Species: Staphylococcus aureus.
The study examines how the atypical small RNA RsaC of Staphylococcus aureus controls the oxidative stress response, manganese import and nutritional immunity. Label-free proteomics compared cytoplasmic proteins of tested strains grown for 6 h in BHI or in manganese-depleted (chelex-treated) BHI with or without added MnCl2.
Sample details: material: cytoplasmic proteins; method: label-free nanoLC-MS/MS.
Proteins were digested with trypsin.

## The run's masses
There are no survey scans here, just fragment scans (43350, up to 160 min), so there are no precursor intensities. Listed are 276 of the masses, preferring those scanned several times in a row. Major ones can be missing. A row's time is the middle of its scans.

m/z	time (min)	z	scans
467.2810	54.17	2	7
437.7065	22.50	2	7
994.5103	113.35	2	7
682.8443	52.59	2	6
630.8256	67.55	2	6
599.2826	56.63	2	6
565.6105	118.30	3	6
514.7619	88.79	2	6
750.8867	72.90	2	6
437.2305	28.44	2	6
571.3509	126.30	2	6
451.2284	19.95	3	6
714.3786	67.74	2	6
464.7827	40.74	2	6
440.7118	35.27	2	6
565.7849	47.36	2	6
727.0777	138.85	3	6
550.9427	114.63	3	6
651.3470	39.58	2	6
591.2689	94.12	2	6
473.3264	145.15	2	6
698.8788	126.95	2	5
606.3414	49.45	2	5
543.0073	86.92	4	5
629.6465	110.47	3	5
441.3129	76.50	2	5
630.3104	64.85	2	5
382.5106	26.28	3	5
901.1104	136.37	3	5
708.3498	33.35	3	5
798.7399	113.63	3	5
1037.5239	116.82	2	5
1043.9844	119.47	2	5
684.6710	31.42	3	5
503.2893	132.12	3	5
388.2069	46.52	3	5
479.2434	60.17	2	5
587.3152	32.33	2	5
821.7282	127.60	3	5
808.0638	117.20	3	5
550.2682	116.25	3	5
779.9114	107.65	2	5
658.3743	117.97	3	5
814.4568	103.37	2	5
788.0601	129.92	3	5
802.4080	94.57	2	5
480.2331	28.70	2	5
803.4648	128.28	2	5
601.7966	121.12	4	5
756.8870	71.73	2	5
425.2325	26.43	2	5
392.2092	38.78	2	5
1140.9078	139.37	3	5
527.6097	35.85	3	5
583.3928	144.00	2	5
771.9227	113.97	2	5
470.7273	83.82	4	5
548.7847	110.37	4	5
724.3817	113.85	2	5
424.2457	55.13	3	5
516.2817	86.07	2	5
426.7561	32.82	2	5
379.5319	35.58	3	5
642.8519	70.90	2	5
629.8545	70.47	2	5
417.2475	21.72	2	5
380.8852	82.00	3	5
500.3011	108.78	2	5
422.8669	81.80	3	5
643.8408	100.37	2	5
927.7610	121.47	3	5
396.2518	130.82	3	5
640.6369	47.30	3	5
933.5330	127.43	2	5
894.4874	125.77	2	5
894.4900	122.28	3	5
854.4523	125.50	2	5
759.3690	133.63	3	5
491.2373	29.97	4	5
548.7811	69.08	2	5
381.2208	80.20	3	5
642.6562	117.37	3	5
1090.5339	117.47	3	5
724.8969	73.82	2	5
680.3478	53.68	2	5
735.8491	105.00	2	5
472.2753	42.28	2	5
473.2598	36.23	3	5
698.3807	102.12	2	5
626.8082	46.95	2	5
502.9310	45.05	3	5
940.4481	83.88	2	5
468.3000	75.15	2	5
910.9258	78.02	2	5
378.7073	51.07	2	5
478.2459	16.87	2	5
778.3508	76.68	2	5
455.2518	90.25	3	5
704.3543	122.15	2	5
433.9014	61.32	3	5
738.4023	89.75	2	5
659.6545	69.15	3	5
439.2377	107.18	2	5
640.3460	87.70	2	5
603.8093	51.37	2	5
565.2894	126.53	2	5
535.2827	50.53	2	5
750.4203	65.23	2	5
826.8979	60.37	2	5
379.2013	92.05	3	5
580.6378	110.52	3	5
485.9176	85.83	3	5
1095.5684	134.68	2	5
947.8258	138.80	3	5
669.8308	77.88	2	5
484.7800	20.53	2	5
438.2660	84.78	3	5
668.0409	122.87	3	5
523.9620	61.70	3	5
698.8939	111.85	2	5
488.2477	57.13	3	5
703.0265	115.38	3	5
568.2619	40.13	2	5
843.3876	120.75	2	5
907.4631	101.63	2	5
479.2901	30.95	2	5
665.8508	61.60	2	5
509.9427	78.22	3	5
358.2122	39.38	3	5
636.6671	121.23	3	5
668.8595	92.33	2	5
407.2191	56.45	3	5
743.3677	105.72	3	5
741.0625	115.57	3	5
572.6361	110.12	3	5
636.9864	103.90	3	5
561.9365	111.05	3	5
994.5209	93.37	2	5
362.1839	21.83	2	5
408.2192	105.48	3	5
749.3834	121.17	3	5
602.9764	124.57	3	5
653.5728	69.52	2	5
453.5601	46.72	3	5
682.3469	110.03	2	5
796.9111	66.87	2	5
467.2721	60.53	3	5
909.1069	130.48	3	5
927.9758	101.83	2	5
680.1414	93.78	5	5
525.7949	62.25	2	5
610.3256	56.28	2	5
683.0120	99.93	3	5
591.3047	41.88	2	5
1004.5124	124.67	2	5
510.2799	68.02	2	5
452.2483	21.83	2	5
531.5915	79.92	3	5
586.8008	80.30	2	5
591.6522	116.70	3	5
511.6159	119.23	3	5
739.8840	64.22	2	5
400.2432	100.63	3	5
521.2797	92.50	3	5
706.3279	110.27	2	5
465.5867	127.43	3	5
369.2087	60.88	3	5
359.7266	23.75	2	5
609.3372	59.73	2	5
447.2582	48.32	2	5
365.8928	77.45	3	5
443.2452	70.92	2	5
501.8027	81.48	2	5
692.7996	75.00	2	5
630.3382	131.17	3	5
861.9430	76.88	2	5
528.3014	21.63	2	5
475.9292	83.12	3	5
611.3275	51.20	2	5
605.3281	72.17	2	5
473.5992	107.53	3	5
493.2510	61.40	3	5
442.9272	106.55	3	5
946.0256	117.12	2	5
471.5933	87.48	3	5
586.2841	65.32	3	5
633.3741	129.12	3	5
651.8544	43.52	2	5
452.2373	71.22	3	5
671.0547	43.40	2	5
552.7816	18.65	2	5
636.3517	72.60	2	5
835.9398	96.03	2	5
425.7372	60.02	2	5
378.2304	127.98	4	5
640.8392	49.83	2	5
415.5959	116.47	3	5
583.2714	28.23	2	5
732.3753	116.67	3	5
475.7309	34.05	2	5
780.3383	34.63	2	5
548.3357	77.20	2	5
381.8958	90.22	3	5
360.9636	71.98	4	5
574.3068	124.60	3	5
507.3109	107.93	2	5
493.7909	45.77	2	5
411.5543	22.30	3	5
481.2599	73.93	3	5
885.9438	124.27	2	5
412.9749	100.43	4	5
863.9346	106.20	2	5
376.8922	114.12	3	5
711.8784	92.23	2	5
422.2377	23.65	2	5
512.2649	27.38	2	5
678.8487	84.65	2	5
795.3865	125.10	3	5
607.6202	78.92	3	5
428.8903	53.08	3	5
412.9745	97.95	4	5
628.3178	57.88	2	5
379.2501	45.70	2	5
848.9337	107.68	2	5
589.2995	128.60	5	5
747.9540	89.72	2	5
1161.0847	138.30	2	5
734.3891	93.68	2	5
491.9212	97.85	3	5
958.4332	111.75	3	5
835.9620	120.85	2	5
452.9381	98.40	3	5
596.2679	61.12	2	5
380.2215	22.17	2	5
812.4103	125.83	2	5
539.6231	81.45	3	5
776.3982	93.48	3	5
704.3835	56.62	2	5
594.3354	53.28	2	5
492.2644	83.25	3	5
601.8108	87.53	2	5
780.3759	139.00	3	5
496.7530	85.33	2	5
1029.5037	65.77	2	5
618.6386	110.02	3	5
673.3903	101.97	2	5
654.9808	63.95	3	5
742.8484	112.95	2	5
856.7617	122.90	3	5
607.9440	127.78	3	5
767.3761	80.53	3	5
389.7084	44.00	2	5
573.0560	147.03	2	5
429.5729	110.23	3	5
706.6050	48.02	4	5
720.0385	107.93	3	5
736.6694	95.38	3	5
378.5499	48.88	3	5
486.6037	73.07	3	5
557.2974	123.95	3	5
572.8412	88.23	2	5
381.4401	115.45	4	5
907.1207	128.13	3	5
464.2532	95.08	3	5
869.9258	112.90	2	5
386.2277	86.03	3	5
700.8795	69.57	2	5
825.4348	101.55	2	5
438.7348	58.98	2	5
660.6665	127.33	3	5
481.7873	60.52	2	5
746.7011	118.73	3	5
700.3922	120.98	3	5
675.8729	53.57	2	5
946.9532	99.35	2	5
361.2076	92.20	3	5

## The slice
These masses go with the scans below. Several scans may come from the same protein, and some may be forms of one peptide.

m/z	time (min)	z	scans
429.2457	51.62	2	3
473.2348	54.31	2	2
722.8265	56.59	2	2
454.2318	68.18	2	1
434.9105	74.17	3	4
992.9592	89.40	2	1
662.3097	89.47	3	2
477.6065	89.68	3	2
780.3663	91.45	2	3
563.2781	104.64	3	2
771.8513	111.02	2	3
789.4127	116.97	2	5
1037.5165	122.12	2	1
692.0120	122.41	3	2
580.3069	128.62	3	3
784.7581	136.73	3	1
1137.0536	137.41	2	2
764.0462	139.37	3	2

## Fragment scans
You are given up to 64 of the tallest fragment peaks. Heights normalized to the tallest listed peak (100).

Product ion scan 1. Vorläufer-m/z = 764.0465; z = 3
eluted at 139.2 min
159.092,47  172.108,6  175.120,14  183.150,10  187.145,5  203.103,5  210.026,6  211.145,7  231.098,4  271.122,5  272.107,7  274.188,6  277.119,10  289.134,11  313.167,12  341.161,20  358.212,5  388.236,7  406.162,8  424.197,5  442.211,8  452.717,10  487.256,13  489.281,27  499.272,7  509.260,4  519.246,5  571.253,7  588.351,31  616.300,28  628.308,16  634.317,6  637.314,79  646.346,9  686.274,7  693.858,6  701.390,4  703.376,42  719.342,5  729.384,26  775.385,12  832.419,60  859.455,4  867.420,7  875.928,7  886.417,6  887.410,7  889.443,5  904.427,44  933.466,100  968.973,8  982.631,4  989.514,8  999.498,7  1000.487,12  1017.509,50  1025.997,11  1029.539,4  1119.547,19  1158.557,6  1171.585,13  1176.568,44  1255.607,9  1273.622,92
Peak annotations: 159.092 immonium W, 175.120 y1, 183.150 int. PI-CO, 203.103 int. TE-CO, 211.145 int. PI, 231.098 int. TE, 271.122 b2-H2O, 272.107 b2-NH3, 274.188 y2, 277.119 int. FE, 289.134 b2, 341.161 int. PGW, 358.212 int. PIF, 388.236 y3, 406.162 int. FEE, 442.211 int. PGWT, 452.717 b7²⁺, 487.256 int. PIFE, 489.281 y4, 499.272 b4, 509.260 b8²⁺, 519.246 int. IFEE, 571.253 int. PGWTE, 588.351 y5, 616.300 int. PIFEE, 628.308 y11-H2O²⁺, 637.314 y11²⁺, 646.346 b5, 693.858 y12²⁺, 703.376 y6, 729.384 int. PIFEEL, 775.385 b6, 832.419 y7, 886.417 b7-H2O, 904.427 b7, 933.466 y8, 989.514 a8, 999.498 b8-H2O, 1000.487 b8-NH3, 1017.509 b8, 1119.547 y9, 1158.557 y10-H2O, 1171.585 b10, 1176.568 y10, 1255.607 y11-H2O, 1273.622 y11
Ranking:
  C[Carbamidomethyl]KPIFEELPGWTEDVTNVR (high)

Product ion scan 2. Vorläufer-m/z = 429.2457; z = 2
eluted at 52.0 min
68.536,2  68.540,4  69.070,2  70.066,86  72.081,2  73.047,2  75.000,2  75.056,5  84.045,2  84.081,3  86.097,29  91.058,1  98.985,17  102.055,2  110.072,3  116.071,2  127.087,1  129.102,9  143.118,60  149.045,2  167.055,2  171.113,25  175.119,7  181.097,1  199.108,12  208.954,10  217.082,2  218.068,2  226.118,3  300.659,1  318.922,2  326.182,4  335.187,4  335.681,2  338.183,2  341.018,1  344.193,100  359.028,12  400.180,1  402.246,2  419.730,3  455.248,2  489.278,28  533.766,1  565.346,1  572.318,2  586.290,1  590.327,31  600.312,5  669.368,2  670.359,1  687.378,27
Peak annotations: 70.066 immonium P, 86.097 immonium L/I, 143.118 a2, 171.113 b2, 175.119 y1, 181.097 int. PT-H2O, 199.108 int. PT, 335.187 y6-H2O²⁺, 335.681 y6-NH3²⁺, 344.193 y6²⁺, 400.180 int. PTSN, 402.246 y3, 489.278 y4, 572.318 y5-H2O, 590.327 y5, 669.368 y6-H2O, 687.378 y6
Ranking:
  GIPTSNLR (high)

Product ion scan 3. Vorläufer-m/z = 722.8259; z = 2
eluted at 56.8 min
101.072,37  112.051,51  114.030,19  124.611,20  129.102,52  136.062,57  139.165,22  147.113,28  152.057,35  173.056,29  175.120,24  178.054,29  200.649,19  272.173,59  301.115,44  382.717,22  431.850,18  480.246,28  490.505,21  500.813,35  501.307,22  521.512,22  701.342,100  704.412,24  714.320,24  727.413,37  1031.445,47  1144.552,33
Peak annotations: 101.072 immonium Q, 129.102 y1-H2O, 147.113 y1, 173.056 b2, 301.115 b3, 480.246 y4, 714.320 p-NH3²⁺
Ranking:
  GDQIDNANHFADK (fairly high)

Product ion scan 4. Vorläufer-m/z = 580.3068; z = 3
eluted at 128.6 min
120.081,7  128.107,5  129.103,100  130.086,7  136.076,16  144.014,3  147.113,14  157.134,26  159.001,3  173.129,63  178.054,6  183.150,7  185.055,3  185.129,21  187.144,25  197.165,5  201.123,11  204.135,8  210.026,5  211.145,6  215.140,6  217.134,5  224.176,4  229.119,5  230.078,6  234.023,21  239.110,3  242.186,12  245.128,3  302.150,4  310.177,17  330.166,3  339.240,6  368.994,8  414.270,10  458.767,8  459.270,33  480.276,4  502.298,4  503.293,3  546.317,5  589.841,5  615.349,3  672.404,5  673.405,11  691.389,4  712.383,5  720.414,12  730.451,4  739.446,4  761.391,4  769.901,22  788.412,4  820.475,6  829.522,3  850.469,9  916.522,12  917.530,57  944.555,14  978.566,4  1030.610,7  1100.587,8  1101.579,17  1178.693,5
Peak annotations: 129.103 y1-H2O, 130.086 y1-NH3, 136.076 immonium Y, 147.113 y1, 173.129 a2, 201.123 b2, 310.177 y2, 589.841 y10²⁺, 712.383 y12²⁺, 761.391 y13-NH3²⁺, 769.901 y13²⁺, 850.469 y7, 978.566 y8, 1178.693 y10
Ranking:
  SLDNMSLKNAELLYK (high)

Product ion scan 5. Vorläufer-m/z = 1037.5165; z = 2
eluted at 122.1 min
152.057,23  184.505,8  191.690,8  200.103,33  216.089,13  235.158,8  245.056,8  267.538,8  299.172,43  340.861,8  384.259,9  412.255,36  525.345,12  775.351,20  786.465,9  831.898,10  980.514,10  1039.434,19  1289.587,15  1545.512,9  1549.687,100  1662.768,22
Peak annotations: 200.103 b2, 299.172 b3, 384.259 a4, 412.255 b4, 525.345 b5, 775.351 y12²⁺, 831.898 y13²⁺, 1039.434 y8, 1289.587 y10, 1549.687 y12, 1662.768 y13
Ranking:
  AQVILPYHLAQDEYEER (fairly high)

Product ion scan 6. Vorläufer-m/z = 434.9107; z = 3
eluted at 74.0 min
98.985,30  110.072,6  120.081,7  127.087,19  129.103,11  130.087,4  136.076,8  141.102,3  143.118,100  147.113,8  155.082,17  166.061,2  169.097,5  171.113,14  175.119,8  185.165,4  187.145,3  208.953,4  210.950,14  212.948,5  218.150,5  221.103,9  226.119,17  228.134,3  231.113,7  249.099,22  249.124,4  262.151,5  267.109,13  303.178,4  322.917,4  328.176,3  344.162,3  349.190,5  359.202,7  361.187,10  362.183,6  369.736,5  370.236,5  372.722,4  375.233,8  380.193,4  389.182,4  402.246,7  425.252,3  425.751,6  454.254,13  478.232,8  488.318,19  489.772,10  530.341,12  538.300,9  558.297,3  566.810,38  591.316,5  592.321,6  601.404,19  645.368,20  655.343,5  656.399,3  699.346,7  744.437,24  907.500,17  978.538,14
Peak annotations: 127.087 int. GP-CO, 136.076 immonium Y, 141.102 int. PA-CO, 143.118 a2, 155.082 int. GP, 169.097 int. PA, 171.113 b2, 175.119 y1, 226.119 int. GPA, 228.134 b3, 303.178 y2, 359.202 y9³⁺, 372.722 y6²⁺, 389.182 int. GPAY, 402.246 y3, 454.254 y7²⁺, 489.772 y8²⁺, 530.341 y4, 538.300 y9²⁺, 558.297 y10-NH3²⁺, 566.810 y10²⁺, 645.368 y5, 744.437 y6, 907.500 y7, 978.538 y8
Ranking:
  GIGPAYVDKVQR (high)

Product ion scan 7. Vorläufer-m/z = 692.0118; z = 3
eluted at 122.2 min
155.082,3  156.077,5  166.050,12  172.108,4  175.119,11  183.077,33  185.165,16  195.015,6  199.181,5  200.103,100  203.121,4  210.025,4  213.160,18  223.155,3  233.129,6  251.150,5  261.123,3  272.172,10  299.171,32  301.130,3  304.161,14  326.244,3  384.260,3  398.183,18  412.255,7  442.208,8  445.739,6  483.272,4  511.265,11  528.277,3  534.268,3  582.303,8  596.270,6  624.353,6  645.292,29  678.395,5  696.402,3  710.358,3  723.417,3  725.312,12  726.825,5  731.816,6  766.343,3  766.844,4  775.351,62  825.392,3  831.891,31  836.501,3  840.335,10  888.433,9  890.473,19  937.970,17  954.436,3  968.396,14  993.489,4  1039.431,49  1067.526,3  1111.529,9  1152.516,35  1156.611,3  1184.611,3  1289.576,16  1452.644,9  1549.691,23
Same neutral mass as scan 5, at another charge and at about the same time. Shared peaks include scan 5's b2, b3, b4, y8, y10, y12, y12²⁺ and y13²⁺.
Peak annotations: 172.108 a2, 175.119 y1, 183.077 b2-NH3, 185.165 int. VI-CO, 200.103 b2, 213.160 int. VI, 223.155 int. HL-CO, 233.129 int. PY-CO, 251.150 int. HL, 261.123 int. PY, 299.171 b3, 301.130 int. YH, 304.161 y2, 326.244 int. VIL, 384.260 a4, 398.183 int. PYH, 412.255 b4, 511.265 int. LPYH, 582.303 int. PYHLA, 596.270 y4, 645.292 y10²⁺, 710.358 int. PYHLAQ, 725.312 y5, 726.825 y11²⁺, 766.343 y12-H2O²⁺, 766.844 y12-H2O²⁺ 13C, 775.351 y12²⁺, 831.891 y13²⁺, 840.335 y6, 888.433 y14²⁺, 937.970 y15²⁺, 968.396 y7, 993.489 y16-NH3²⁺, 1039.431 y8, 1152.516 y9, 1289.576 y10, 1452.644 y11, 1549.691 y12
Ranking:
  AQVILPYHLAQDEYEER (high)

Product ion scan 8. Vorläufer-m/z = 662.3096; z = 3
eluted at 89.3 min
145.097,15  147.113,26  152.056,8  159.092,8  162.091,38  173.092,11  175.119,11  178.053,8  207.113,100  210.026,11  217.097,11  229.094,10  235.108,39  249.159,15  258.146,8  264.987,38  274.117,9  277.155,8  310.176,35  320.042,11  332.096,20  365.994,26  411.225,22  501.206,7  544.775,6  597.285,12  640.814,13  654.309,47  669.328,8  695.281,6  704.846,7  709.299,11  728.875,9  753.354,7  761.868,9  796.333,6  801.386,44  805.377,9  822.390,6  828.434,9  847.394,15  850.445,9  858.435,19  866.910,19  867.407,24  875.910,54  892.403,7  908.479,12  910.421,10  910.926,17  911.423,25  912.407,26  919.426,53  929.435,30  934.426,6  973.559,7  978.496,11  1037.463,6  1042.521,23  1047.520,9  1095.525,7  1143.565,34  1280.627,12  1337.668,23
Peak annotations: 147.113 y1, 207.113 a2, 217.097 b2-H2O, 229.094 int. NN, 235.108 b2, 274.117 b3-H2O, 310.176 y2, 411.225 y3, 597.285 y5, 640.814 y11²⁺, 654.309 y6, 669.328 y12²⁺, 704.846 y13²⁺, 753.354 y14-NH3²⁺, 761.868 y14²⁺, 847.394 y16²⁺, 866.910 y17-H2O²⁺, 867.407 y17-H2O²⁺ 13C, 875.910 y17²⁺, 910.421 y18-H2O²⁺, 910.926 y18-H2O²⁺ 13C, 911.423 y8-H2O, 912.407 y8-NH3, 919.426 y18²⁺, 929.435 y8, 1042.521 y9, 1143.565 y10, 1280.627 y11
Ranking:
  FSGGNNAGHTIQFGGETYK (high)

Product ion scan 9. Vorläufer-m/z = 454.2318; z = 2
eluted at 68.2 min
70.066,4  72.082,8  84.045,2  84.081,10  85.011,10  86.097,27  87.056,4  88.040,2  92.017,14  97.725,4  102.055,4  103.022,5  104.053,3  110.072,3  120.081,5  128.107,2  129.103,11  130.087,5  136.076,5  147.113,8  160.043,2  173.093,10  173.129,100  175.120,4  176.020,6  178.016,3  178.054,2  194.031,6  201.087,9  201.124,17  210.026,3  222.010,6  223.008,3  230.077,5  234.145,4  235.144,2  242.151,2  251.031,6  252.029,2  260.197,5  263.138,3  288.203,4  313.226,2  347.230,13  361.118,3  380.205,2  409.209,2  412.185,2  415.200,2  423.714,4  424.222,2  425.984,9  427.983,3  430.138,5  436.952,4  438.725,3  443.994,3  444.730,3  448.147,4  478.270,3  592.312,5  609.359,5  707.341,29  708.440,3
Peak annotations: 84.081 immonium K-NH3, 86.097 immonium L/I, 87.056 immonium N, 88.040 immonium D, 104.053 immonium M, 129.103 y1-H2O, 130.087 y1-NH3, 147.113 y1, 173.129 a2, 201.124 b2, 230.077 int. DN, 260.197 y2, 347.230 y3, 361.118 int. DNM, 412.185 b4-H2O, 448.147 int. DNMS, 478.270 y4, 592.312 y5, 707.341 y6
Ranking:
  SLDNMSLK (high)

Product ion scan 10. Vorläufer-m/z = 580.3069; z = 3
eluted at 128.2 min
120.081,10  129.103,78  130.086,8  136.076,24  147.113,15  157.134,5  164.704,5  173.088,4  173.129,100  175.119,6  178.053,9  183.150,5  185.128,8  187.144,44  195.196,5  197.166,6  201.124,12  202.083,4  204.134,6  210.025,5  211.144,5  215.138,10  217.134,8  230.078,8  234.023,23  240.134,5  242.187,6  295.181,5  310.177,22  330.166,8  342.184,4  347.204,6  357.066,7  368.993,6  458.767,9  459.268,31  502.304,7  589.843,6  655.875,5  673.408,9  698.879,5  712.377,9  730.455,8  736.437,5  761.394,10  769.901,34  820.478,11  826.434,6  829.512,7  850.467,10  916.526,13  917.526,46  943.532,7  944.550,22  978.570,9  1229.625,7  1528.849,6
Same precursor as scan 4 and at about the same time. The peaks in common include that scan's b2, y1, y2, y7, y8, y10²⁺, y12²⁺ and y13²⁺.
Peak annotations: 129.103 y1-H2O, 130.086 y1-NH3, 136.076 immonium Y, 147.113 y1, 173.129 a2, 201.124 b2, 310.177 y2, 589.843 y10²⁺, 712.377 y12²⁺, 761.394 y13-NH3²⁺, 769.901 y13²⁺, 826.434 y14²⁺, 850.467 y7, 978.570 y8
Ranking:
  SLDNMSLKNAELLYK (high)

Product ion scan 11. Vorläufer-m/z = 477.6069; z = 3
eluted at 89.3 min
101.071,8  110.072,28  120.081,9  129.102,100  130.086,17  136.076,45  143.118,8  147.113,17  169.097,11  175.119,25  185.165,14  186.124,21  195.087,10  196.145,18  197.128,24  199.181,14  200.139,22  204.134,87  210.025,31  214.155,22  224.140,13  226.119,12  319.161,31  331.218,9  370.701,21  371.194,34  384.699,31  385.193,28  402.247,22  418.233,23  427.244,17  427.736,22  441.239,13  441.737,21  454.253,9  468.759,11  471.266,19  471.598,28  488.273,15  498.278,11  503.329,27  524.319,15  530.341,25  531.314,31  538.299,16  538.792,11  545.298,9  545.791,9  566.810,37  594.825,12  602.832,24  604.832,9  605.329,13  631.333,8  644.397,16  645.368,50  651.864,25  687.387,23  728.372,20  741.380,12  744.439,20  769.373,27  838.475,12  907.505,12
Against scan 6, this peptide measures about 128.09 Da heavier. Recurring here: that scan's y3, y4, y5, y6, y7, y7²⁺, y9²⁺ and y10²⁺.
Peak annotations: 101.071 immonium Q, 136.076 immonium Y, 169.097 b2-NH3, 175.119 y1, 186.124 b2, 226.119 int. GPA, 402.247 y3, 454.253 y7²⁺, 524.319 b6, 530.341 y4, 538.299 y9²⁺, 566.810 y10²⁺, 645.368 y5, 651.864 y12²⁺, 687.387 b7, 744.439 y6, 907.505 y7
Ranking:
  KGIGPAYVDKVQR (high)
Likely interfering peptide: QLVNHGHILVDGK (3+), giving 147.113 y1, 204.134 y2, 319.161 y3, 418.233 y4, 531.314 y5, 644.397 y6, 838.475 y8

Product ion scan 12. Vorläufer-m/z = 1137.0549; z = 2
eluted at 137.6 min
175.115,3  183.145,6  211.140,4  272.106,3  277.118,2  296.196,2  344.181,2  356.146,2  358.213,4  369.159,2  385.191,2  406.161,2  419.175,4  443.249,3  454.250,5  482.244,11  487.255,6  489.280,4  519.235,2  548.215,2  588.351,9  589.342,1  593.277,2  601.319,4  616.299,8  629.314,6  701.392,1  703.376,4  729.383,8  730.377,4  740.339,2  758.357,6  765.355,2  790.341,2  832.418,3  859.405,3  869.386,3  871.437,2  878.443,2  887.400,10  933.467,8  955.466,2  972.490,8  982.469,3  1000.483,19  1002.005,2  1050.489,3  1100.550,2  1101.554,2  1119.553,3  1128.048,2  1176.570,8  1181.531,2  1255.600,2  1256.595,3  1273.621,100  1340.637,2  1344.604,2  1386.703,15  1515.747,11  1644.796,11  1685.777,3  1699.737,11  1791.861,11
Compared with scan 1, the neutral mass is about 17.02 Da lighter. The peaks in common include that scan's y4, y5, y6, y7, y8, y9, y10 and y11. Moved by the same mass: scan 1's b2 to 272.106, b4 to 482.244, b5 to 629.314, b6 to 758.357, b7 to 887.400.
Peak annotations: 272.106 b2, 277.118 int. FE, 358.213 int. PIF, 369.159 b3, 406.161 int. FEE, 454.250 a4, 482.244 b4, 487.255 int. PIFE, 489.280 y4, 588.351 y5, 601.319 a5, 616.299 int. PIFEE, 629.314 b5, 703.376 y6, 729.383 int. PIFEEL, 740.339 b6-H2O, 758.357 b6, 832.418 y7, 859.405 a7, 869.386 b7-H2O, 887.400 b7, 933.467 y8, 972.490 a8, 982.469 b8-H2O, 1000.483 b8, 1119.553 y9, 1128.048 p-H2O²⁺, 1176.570 y10, 1255.600 y11-H2O, 1256.595 y11-NH3, 1273.621 y11, 1340.637 b11, 1386.703 y12, 1515.747 y13, 1644.796 y14, 1791.861 y15
Ranking:
  C[Pyro-carbamidomethyl]KPIFEELPGWTEDVTNVR (medium)

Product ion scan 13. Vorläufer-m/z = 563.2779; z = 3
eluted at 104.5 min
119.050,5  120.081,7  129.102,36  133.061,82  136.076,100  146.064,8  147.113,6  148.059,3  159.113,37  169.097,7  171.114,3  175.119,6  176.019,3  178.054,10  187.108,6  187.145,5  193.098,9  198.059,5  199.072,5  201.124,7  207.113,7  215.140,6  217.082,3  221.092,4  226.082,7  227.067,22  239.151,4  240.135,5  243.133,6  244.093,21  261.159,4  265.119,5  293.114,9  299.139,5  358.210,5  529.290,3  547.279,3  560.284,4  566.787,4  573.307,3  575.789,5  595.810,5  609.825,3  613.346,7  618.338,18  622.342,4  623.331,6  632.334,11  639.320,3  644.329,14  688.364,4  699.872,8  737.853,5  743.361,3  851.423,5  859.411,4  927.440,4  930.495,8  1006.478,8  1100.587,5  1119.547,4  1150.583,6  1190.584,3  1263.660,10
Peak annotations: 120.081 b2-H2O²⁺, 133.061 y1, 136.076 immonium Y, 171.114 int. LG, 193.098 int. GY-CO, 215.140 int. LE-CO, 221.092 int. GY, 239.151 b2-H2O, 240.135 b2-NH3, 243.133 int. LE, 244.093 y2-H2O, 265.119 int. YE-CO, 293.114 int. YE, 358.210 b3, 623.331 b11-H2O²⁺, 632.334 b11²⁺, 688.364 b6, 930.495 b8, 1100.587 b10, 1263.660 b11
Ranking:
  KQTSKDLELGYYEN (fairly high)

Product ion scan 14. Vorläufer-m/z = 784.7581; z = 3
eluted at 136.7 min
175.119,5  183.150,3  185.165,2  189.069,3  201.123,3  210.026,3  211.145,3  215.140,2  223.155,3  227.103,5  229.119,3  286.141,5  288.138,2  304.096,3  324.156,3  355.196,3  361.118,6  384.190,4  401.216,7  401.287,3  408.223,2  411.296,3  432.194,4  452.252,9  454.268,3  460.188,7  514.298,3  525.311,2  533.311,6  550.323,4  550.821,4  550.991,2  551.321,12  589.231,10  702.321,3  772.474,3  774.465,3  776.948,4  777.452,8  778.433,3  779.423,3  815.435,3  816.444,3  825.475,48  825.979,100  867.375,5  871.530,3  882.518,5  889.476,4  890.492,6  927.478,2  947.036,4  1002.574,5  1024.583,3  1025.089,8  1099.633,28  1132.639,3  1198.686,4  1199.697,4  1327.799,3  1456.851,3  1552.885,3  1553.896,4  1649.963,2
Peak annotations: 175.119 y1, 286.141 int. GVE, 288.138 int. MGV, 304.096 b3, 324.156 int. PPE, 355.196 int. PEK, 361.118 b4, 401.287 y3, 432.194 a5, 452.252 int. PPEK, 454.268 int. PEKV, 460.188 b5, 550.323 y9²⁺, 550.821 y9²⁺ 13C, 551.321 int. PPEKV, 589.231 b6, 702.321 b7, 772.474 y6, 776.948 y13²⁺, 777.452 y13²⁺ 13C, 825.475 y14²⁺, 825.979 y14²⁺ 13C, 871.530 y7, 1002.574 y8, 1024.583 y18²⁺, 1025.089 y18²⁺ 13C, 1099.633 y9, 1198.686 y10, 1199.697 y10 13C, 1552.885 y13, 1553.896 y13 13C, 1649.963 y14
Ranking:
  GDMGVEIPPEKVPMVQKDLIR isolated at M+1 (fairly high)

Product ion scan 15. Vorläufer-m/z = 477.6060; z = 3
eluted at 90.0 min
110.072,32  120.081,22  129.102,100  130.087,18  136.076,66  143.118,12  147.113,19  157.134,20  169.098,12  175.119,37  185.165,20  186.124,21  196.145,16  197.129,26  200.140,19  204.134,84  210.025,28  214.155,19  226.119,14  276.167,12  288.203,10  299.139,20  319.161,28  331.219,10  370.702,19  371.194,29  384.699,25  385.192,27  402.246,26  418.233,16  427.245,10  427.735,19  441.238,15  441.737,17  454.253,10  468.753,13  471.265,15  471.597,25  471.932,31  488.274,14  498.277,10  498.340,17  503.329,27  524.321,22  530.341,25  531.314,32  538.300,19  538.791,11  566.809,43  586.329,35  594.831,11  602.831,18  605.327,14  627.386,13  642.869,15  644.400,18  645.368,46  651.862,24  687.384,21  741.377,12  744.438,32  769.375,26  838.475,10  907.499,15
Same precursor as scan 11. Shared peaks include that scan's y4, y5, y6, y7, y7²⁺, y9²⁺, y10²⁺ and y12²⁺.
Peak annotations: 136.076 immonium Y, 169.098 b2-NH3, 175.119 y1, 186.124 b2, 226.119 int. GPA, 402.246 y3, 454.253 y7²⁺, 471.932 p-NH3³⁺, 524.321 b6, 530.341 y4, 538.300 y9²⁺, 566.809 y10²⁺, 645.368 y5, 651.862 y12²⁺, 687.384 b7, 744.438 y6, 907.499 y7
Ranking:
  KGIGPAYVDKVQR (fairly high)
Likely interfering peptide: QLVNHGHILVDGK (3+), giving 147.113 y1, 204.134 y2, 319.161 y3, 531.314 y5, 644.400 y6, 838.475 y8

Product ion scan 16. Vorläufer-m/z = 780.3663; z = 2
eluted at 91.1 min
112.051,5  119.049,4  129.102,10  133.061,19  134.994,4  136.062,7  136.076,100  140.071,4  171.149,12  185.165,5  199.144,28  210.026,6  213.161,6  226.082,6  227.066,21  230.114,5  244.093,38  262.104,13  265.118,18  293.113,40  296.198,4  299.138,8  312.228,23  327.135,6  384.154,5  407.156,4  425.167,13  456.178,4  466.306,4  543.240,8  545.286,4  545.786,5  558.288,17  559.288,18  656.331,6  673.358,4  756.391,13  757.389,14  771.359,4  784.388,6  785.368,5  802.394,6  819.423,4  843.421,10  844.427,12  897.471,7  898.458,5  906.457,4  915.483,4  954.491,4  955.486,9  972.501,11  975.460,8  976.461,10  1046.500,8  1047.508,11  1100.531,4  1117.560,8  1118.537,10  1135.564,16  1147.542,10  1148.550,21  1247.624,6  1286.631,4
Compared with scan 13, this peptide measures about 128.09 Da lighter. Recurring here: that scan's y1. Shifted by that mass: that scan's b3 to 230.114 (b2 here), b8 to 802.394 (b7 here), b10 to 972.501 (b9 here), b11 to 1135.564 (b10 here).
Peak annotations: 133.061 y1, 136.076 immonium Y, 230.114 b2, 244.093 y2-H2O, 262.104 y2, 265.118 int. YE-CO, 293.113 int. YE, 299.138 b3-H2O, 327.135 int. YY, 384.154 int. GYY, 407.156 y3-H2O, 425.167 y3, 456.178 int. YYE, 543.240 b5-NH3, 656.331 b6-NH3, 673.358 b6, 771.359 p-H2O²⁺, 784.388 b7-H2O, 785.368 b7-NH3, 802.394 b7, 897.471 b8-H2O, 898.458 b8-NH3, 915.483 b8, 954.491 b9-H2O, 972.501 b9, 1117.560 b10-H2O, 1118.537 b10-NH3, 1135.564 b10
Ranking:
  QTSKDLELGYYEN (high)
Likely interfering peptide: VVLVTAMSPTPAGEGK (2+), giving 199.144 b2, 312.228 b3, 558.288 y6, 756.391 y8, 843.421 y9

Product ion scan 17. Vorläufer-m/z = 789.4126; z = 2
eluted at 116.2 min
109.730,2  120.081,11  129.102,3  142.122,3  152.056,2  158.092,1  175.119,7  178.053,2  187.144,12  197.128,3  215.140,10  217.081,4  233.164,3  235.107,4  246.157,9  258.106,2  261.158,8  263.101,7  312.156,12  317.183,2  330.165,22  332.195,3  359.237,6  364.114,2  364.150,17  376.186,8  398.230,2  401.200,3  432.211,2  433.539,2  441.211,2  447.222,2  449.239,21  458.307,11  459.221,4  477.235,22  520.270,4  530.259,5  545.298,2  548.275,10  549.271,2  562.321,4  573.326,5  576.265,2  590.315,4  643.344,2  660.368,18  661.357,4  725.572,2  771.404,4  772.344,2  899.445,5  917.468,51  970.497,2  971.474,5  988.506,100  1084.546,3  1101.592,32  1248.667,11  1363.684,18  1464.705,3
Peak annotations: 120.081 immonium F, 158.092 y1-NH3, 175.119 y1, 187.144 a2, 197.128 b2-H2O, 215.140 b2, 217.081 int. TD, 233.164 int. FL-CO, 235.107 int. DF-CO, 246.157 y2, 258.106 int. EQ, 261.158 int. FL, 263.101 int. DF, 312.156 b3-H2O, 330.165 b3, 332.195 int. FLA, 359.237 y3, 364.150 int. TDF, 376.186 int. DFL, 447.222 int. DFLA, 449.239 a4, 458.307 y4, 459.221 b4-H2O, 477.235 b4, 562.321 a5, 590.315 b5, 643.344 b6-H2O, 660.368 y6, 661.357 b6, 771.404 y7-NH3, 917.468 y8, 970.497 y9-H2O, 971.474 y9-NH3, 988.506 y9, 1101.592 y10, 1248.667 y11, 1363.684 y12
Ranking:
  ITDFLAEQSDVIAR (high)

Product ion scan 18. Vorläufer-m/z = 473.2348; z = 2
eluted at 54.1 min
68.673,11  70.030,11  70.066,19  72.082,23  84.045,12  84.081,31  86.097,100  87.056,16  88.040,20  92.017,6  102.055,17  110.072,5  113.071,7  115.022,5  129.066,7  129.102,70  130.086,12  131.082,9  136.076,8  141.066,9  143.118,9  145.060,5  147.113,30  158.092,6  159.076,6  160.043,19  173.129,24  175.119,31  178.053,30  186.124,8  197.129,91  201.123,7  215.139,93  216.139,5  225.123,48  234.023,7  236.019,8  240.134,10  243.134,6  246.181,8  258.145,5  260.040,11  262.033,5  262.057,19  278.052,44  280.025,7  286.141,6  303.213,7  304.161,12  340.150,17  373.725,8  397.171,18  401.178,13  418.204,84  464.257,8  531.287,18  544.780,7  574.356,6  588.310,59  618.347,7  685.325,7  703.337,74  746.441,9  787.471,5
Peak annotations: 84.045 immonium E-H2O, 86.097 immonium L/I, 87.056 immonium N, 88.040 immonium D, 102.055 a1, 158.092 y1-NH3, 175.119 y1, 215.139 a2, 225.123 b2-H2O, 243.134 b2, 286.141 int. LDG, 304.161 y2, 340.150 b3-H2O, 397.171 b4-H2O, 401.178 y3-NH3, 418.204 y3, 531.287 y4, 588.310 y5, 685.325 y6-H2O, 703.337 y6
Ranking:
  ELDGLNER (high)

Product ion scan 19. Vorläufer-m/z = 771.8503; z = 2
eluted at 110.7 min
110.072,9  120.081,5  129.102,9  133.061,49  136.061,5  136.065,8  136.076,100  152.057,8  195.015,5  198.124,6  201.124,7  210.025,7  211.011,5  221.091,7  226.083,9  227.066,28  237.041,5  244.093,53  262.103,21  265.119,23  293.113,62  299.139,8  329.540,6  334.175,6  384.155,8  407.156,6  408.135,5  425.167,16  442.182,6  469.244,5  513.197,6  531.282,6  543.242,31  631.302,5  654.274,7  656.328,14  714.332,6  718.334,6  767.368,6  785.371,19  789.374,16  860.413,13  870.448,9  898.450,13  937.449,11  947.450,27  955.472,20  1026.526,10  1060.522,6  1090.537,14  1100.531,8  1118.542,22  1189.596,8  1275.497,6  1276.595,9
Against scan 16, this peptide measures about 17.03 Da lighter. The peaks in common include that scan's y1, y2 and y3. Moved by the same mass: scan 16's b6 to 656.328, b7 to 785.371, b8 to 898.450, b9 to 955.472, b10 to 1118.542.
Peak annotations: 133.061 y1, 136.076 immonium Y, 221.091 int. GY, 244.093 y2-H2O, 262.103 y2, 265.119 int. YE-CO, 293.113 int. YE, 334.175 int. LGY, 384.155 int. GYY, 407.156 y3-H2O, 408.135 y3-NH3, 425.167 y3, 469.244 b9-H2O²⁺, 513.197 int. GYYE, 543.242 b5, 656.328 b6, 767.368 b7-H2O, 785.371 b7, 898.450 b8, 955.472 b9, 1090.537 a10, 1100.531 b10-H2O, 1118.542 b10
Ranking:
  [Gln->pyro-Glu]-QTSKDLELGYYEN (high)

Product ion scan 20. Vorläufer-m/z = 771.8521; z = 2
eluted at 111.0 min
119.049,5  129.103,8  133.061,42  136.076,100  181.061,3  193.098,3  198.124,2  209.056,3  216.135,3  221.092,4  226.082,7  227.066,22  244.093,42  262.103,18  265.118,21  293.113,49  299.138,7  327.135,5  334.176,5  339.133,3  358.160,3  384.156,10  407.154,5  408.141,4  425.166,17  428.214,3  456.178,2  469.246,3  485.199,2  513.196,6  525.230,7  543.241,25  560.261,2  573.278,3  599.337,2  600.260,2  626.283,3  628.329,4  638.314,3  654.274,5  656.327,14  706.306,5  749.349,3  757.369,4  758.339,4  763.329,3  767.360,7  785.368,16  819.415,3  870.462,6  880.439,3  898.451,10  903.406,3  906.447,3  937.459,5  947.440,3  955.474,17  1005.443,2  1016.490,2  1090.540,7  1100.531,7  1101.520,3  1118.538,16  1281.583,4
The same precursor as scan 19 and at about the same time. Shared peaks include scan 19's b6, b7, b8, b9, b10, y1, y2 and y3.
Peak annotations: 133.061 y1, 136.076 immonium Y, 193.098 int. GY-CO, 198.124 int. SK-H2O, 216.135 int. SK, 221.092 int. GY, 244.093 y2-H2O, 262.103 y2, 265.118 int. YE-CO, 293.113 int. YE, 299.138 int. YY-CO, 327.135 int. YY, 334.176 int. LGY, 358.160 int. DLE, 384.156 int. GYY, 407.154 y3-H2O, 408.141 y3-NH3, 425.166 y3, 428.214 b4, 456.178 int. YYE, 513.196 int. GYYE, 525.230 b5-H2O, 543.241 b5, 628.329 a6, 638.314 b6-H2O, 656.327 b6, 757.369 a7, 758.339 y6, 767.360 b7-H2O, 785.368 b7, 870.462 a8, 880.439 b8-H2O, 898.451 b8, 937.459 b9-H2O, 955.474 b9, 1090.540 a10, 1100.531 b10-H2O, 1101.520 b10-NH3, 1118.538 b10
Ranking:
  [Gln->pyro-Glu]-QTSKDLELGYYEN (high)

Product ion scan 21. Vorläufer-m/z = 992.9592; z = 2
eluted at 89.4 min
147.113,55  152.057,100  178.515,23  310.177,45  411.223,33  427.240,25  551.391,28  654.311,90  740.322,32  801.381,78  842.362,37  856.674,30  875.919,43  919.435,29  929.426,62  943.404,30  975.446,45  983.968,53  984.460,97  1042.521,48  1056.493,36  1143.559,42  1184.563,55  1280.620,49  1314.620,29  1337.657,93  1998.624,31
The same neutral mass as scan 8, at another charge and at about the same time. Recurring here: that scan's y3, y6, y8, y9, y10, y11, y17²⁺ and y18²⁺.
Peak annotations: 147.113 y1, 310.177 y2, 411.223 y3, 654.311 y6, 801.381 y7, 842.362 b9, 875.919 y17²⁺, 919.435 y18²⁺, 929.426 y8, 943.404 b10, 983.968 p-H2O²⁺, 984.460 p-NH3²⁺, 1042.521 y9, 1056.493 b11, 1143.559 y10, 1184.563 b12, 1280.620 y11, 1337.657 y12
Ranking:
  FSGGNNAGHTIQFGGETYK (high)

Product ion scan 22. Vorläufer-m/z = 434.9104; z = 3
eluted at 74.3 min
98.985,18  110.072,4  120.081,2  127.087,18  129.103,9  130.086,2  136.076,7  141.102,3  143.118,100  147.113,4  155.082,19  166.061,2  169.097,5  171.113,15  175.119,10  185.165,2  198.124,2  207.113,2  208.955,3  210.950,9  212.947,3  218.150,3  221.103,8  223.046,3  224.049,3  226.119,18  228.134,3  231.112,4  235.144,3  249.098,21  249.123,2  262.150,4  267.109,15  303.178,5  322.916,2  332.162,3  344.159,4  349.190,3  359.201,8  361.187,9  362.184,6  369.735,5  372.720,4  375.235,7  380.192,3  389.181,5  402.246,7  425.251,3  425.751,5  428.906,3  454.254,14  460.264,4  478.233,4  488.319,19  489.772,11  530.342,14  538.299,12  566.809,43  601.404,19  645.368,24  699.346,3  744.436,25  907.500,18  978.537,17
Same precursor as scan 6 and at about the same time. The peaks in common include scan 6's y6²⁺, y7, y7²⁺, y8, y8²⁺, y9²⁺, y9³⁺ and y10²⁺.
Peak annotations: 127.087 int. GP-CO, 136.076 immonium Y, 141.102 int. PA-CO, 143.118 a2, 155.082 int. GP, 169.097 int. PA, 171.113 b2, 175.119 y1, 226.119 int. GPA, 228.134 b3, 303.178 y2, 332.162 int. PAY, 359.201 y9³⁺, 372.720 y6²⁺, 389.181 int. GPAY, 402.246 y3, 428.906 p-H2O³⁺, 454.254 y7²⁺, 489.772 y8²⁺, 530.342 y4, 538.299 y9²⁺, 566.809 y10²⁺, 645.368 y5, 744.436 y6, 907.500 y7, 978.537 y8
Ranking:
  GIGPAYVDKVQR (high)

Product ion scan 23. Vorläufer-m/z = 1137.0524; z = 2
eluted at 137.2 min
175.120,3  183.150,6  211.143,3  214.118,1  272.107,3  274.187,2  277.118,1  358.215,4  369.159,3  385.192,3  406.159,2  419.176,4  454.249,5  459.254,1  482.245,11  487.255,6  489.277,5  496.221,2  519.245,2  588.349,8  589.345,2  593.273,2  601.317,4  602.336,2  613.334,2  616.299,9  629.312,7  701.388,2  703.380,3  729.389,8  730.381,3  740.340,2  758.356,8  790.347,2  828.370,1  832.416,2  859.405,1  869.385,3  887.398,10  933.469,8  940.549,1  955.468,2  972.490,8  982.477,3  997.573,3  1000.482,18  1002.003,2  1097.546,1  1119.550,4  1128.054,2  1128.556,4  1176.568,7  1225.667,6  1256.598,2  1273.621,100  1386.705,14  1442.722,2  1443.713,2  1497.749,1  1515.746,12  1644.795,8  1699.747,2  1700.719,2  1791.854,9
Compared with scan 1, this peptide measures about 17.03 Da lighter. Recurring here: that scan's y4, y5, y6, y7, y8, y9, y10 and y11. Shifted by that mass: that scan's b2 to 272.107, b4 to 482.245, b5 to 629.312, b6 to 758.356, b7 to 887.398.
Peak annotations: 175.120 y1, 183.150 int. PI-CO, 211.143 int. PI, 214.118 int. NV, 272.107 b2, 274.187 y2, 277.118 int. FE, 358.215 int. PIF, 369.159 b3, 406.159 int. FEE, 454.249 a4, 482.245 b4, 487.255 int. PIFE, 489.277 y4, 519.245 int. IFEE, 588.349 y5, 601.317 a5, 616.299 int. PIFEE, 629.312 b5, 703.380 y6, 740.340 b6-H2O, 758.356 b6, 832.416 y7, 859.405 a7, 869.385 b7-H2O, 887.398 b7, 933.469 y8, 972.490 a8, 982.477 b8-H2O, 1000.482 b8, 1097.546 b9, 1119.550 y9, 1128.054 p-H2O²⁺, 1128.556 p-H2O²⁺ 13C, 1176.568 y10, 1256.598 y11-NH3, 1273.621 y11, 1386.705 y12, 1497.749 y13-H2O, 1515.746 y13, 1644.795 y14, 1791.854 y15
Ranking:
  C[Pyro-carbamidomethyl]KPIFEELPGWTEDVTNVR (medium)

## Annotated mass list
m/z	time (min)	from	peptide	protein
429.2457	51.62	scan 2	GIPTSNLR	purA
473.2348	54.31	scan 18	ELDGLNER	purA
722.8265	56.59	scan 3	GDQIDNANHFADK	murG
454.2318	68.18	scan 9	SLDNMSLK	DNA-binding protein (A0A166J4N5)
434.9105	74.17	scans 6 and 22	GIGPAYVDKVQR	purA
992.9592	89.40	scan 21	FSGGNNAGHTIQFGGETYK	purA
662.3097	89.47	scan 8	FSGGNNAGHTIQFGGETYK	purA
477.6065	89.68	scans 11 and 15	KGIGPAYVDKVQR	purA
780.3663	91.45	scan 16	QTSKDLELGYYEN	mqo2
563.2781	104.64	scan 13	KQTSKDLELGYYEN	mqo2
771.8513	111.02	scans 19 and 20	[Gln->pyro-Glu]-QTSKDLELGYYEN	mqo2
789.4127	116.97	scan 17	ITDFLAEQSDVIAR	purA
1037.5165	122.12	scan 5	AQVILPYHLAQDEYEER	purA
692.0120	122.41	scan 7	AQVILPYHLAQDEYEER	purA
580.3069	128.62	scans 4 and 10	SLDNMSLKNAELLYK	DNA-binding protein (A0A166J4N5)
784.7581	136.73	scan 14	GDMGVEIPPEKVPMVQKDLIR isolated at M+1	pyk
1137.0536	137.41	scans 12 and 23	C[Pyro-carbamidomethyl]KPIFEELPGWTEDVTNVR (uncertain)	a variant or close relative of purA, if the peptide is right
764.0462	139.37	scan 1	C[Carbamidomethyl]KPIFEELPGWTEDVTNVR	a variant or close relative of purA

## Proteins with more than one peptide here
- Scans 1, 2, 5, 6, 7, 8, 11, 15, 17, 18, 21 and 22: 8 peptides of Adenylosuccinate synthetase (purA, P65884) or of its close relatives. Scans 12 and 23 may belong here too.
- Scans 4, 9 and 10: 2 peptides of DNA-binding protein (NCTC7878_01973, A0A166J4N5). These scans cover residues 38-52 of its 65 residues.
- Scans 13, 16, 19 and 20: 2 peptides of Probable malate:quinone oxidoreductase 2 (mqo2, P65424). These scans cover residues 485-498 of its 498 residues.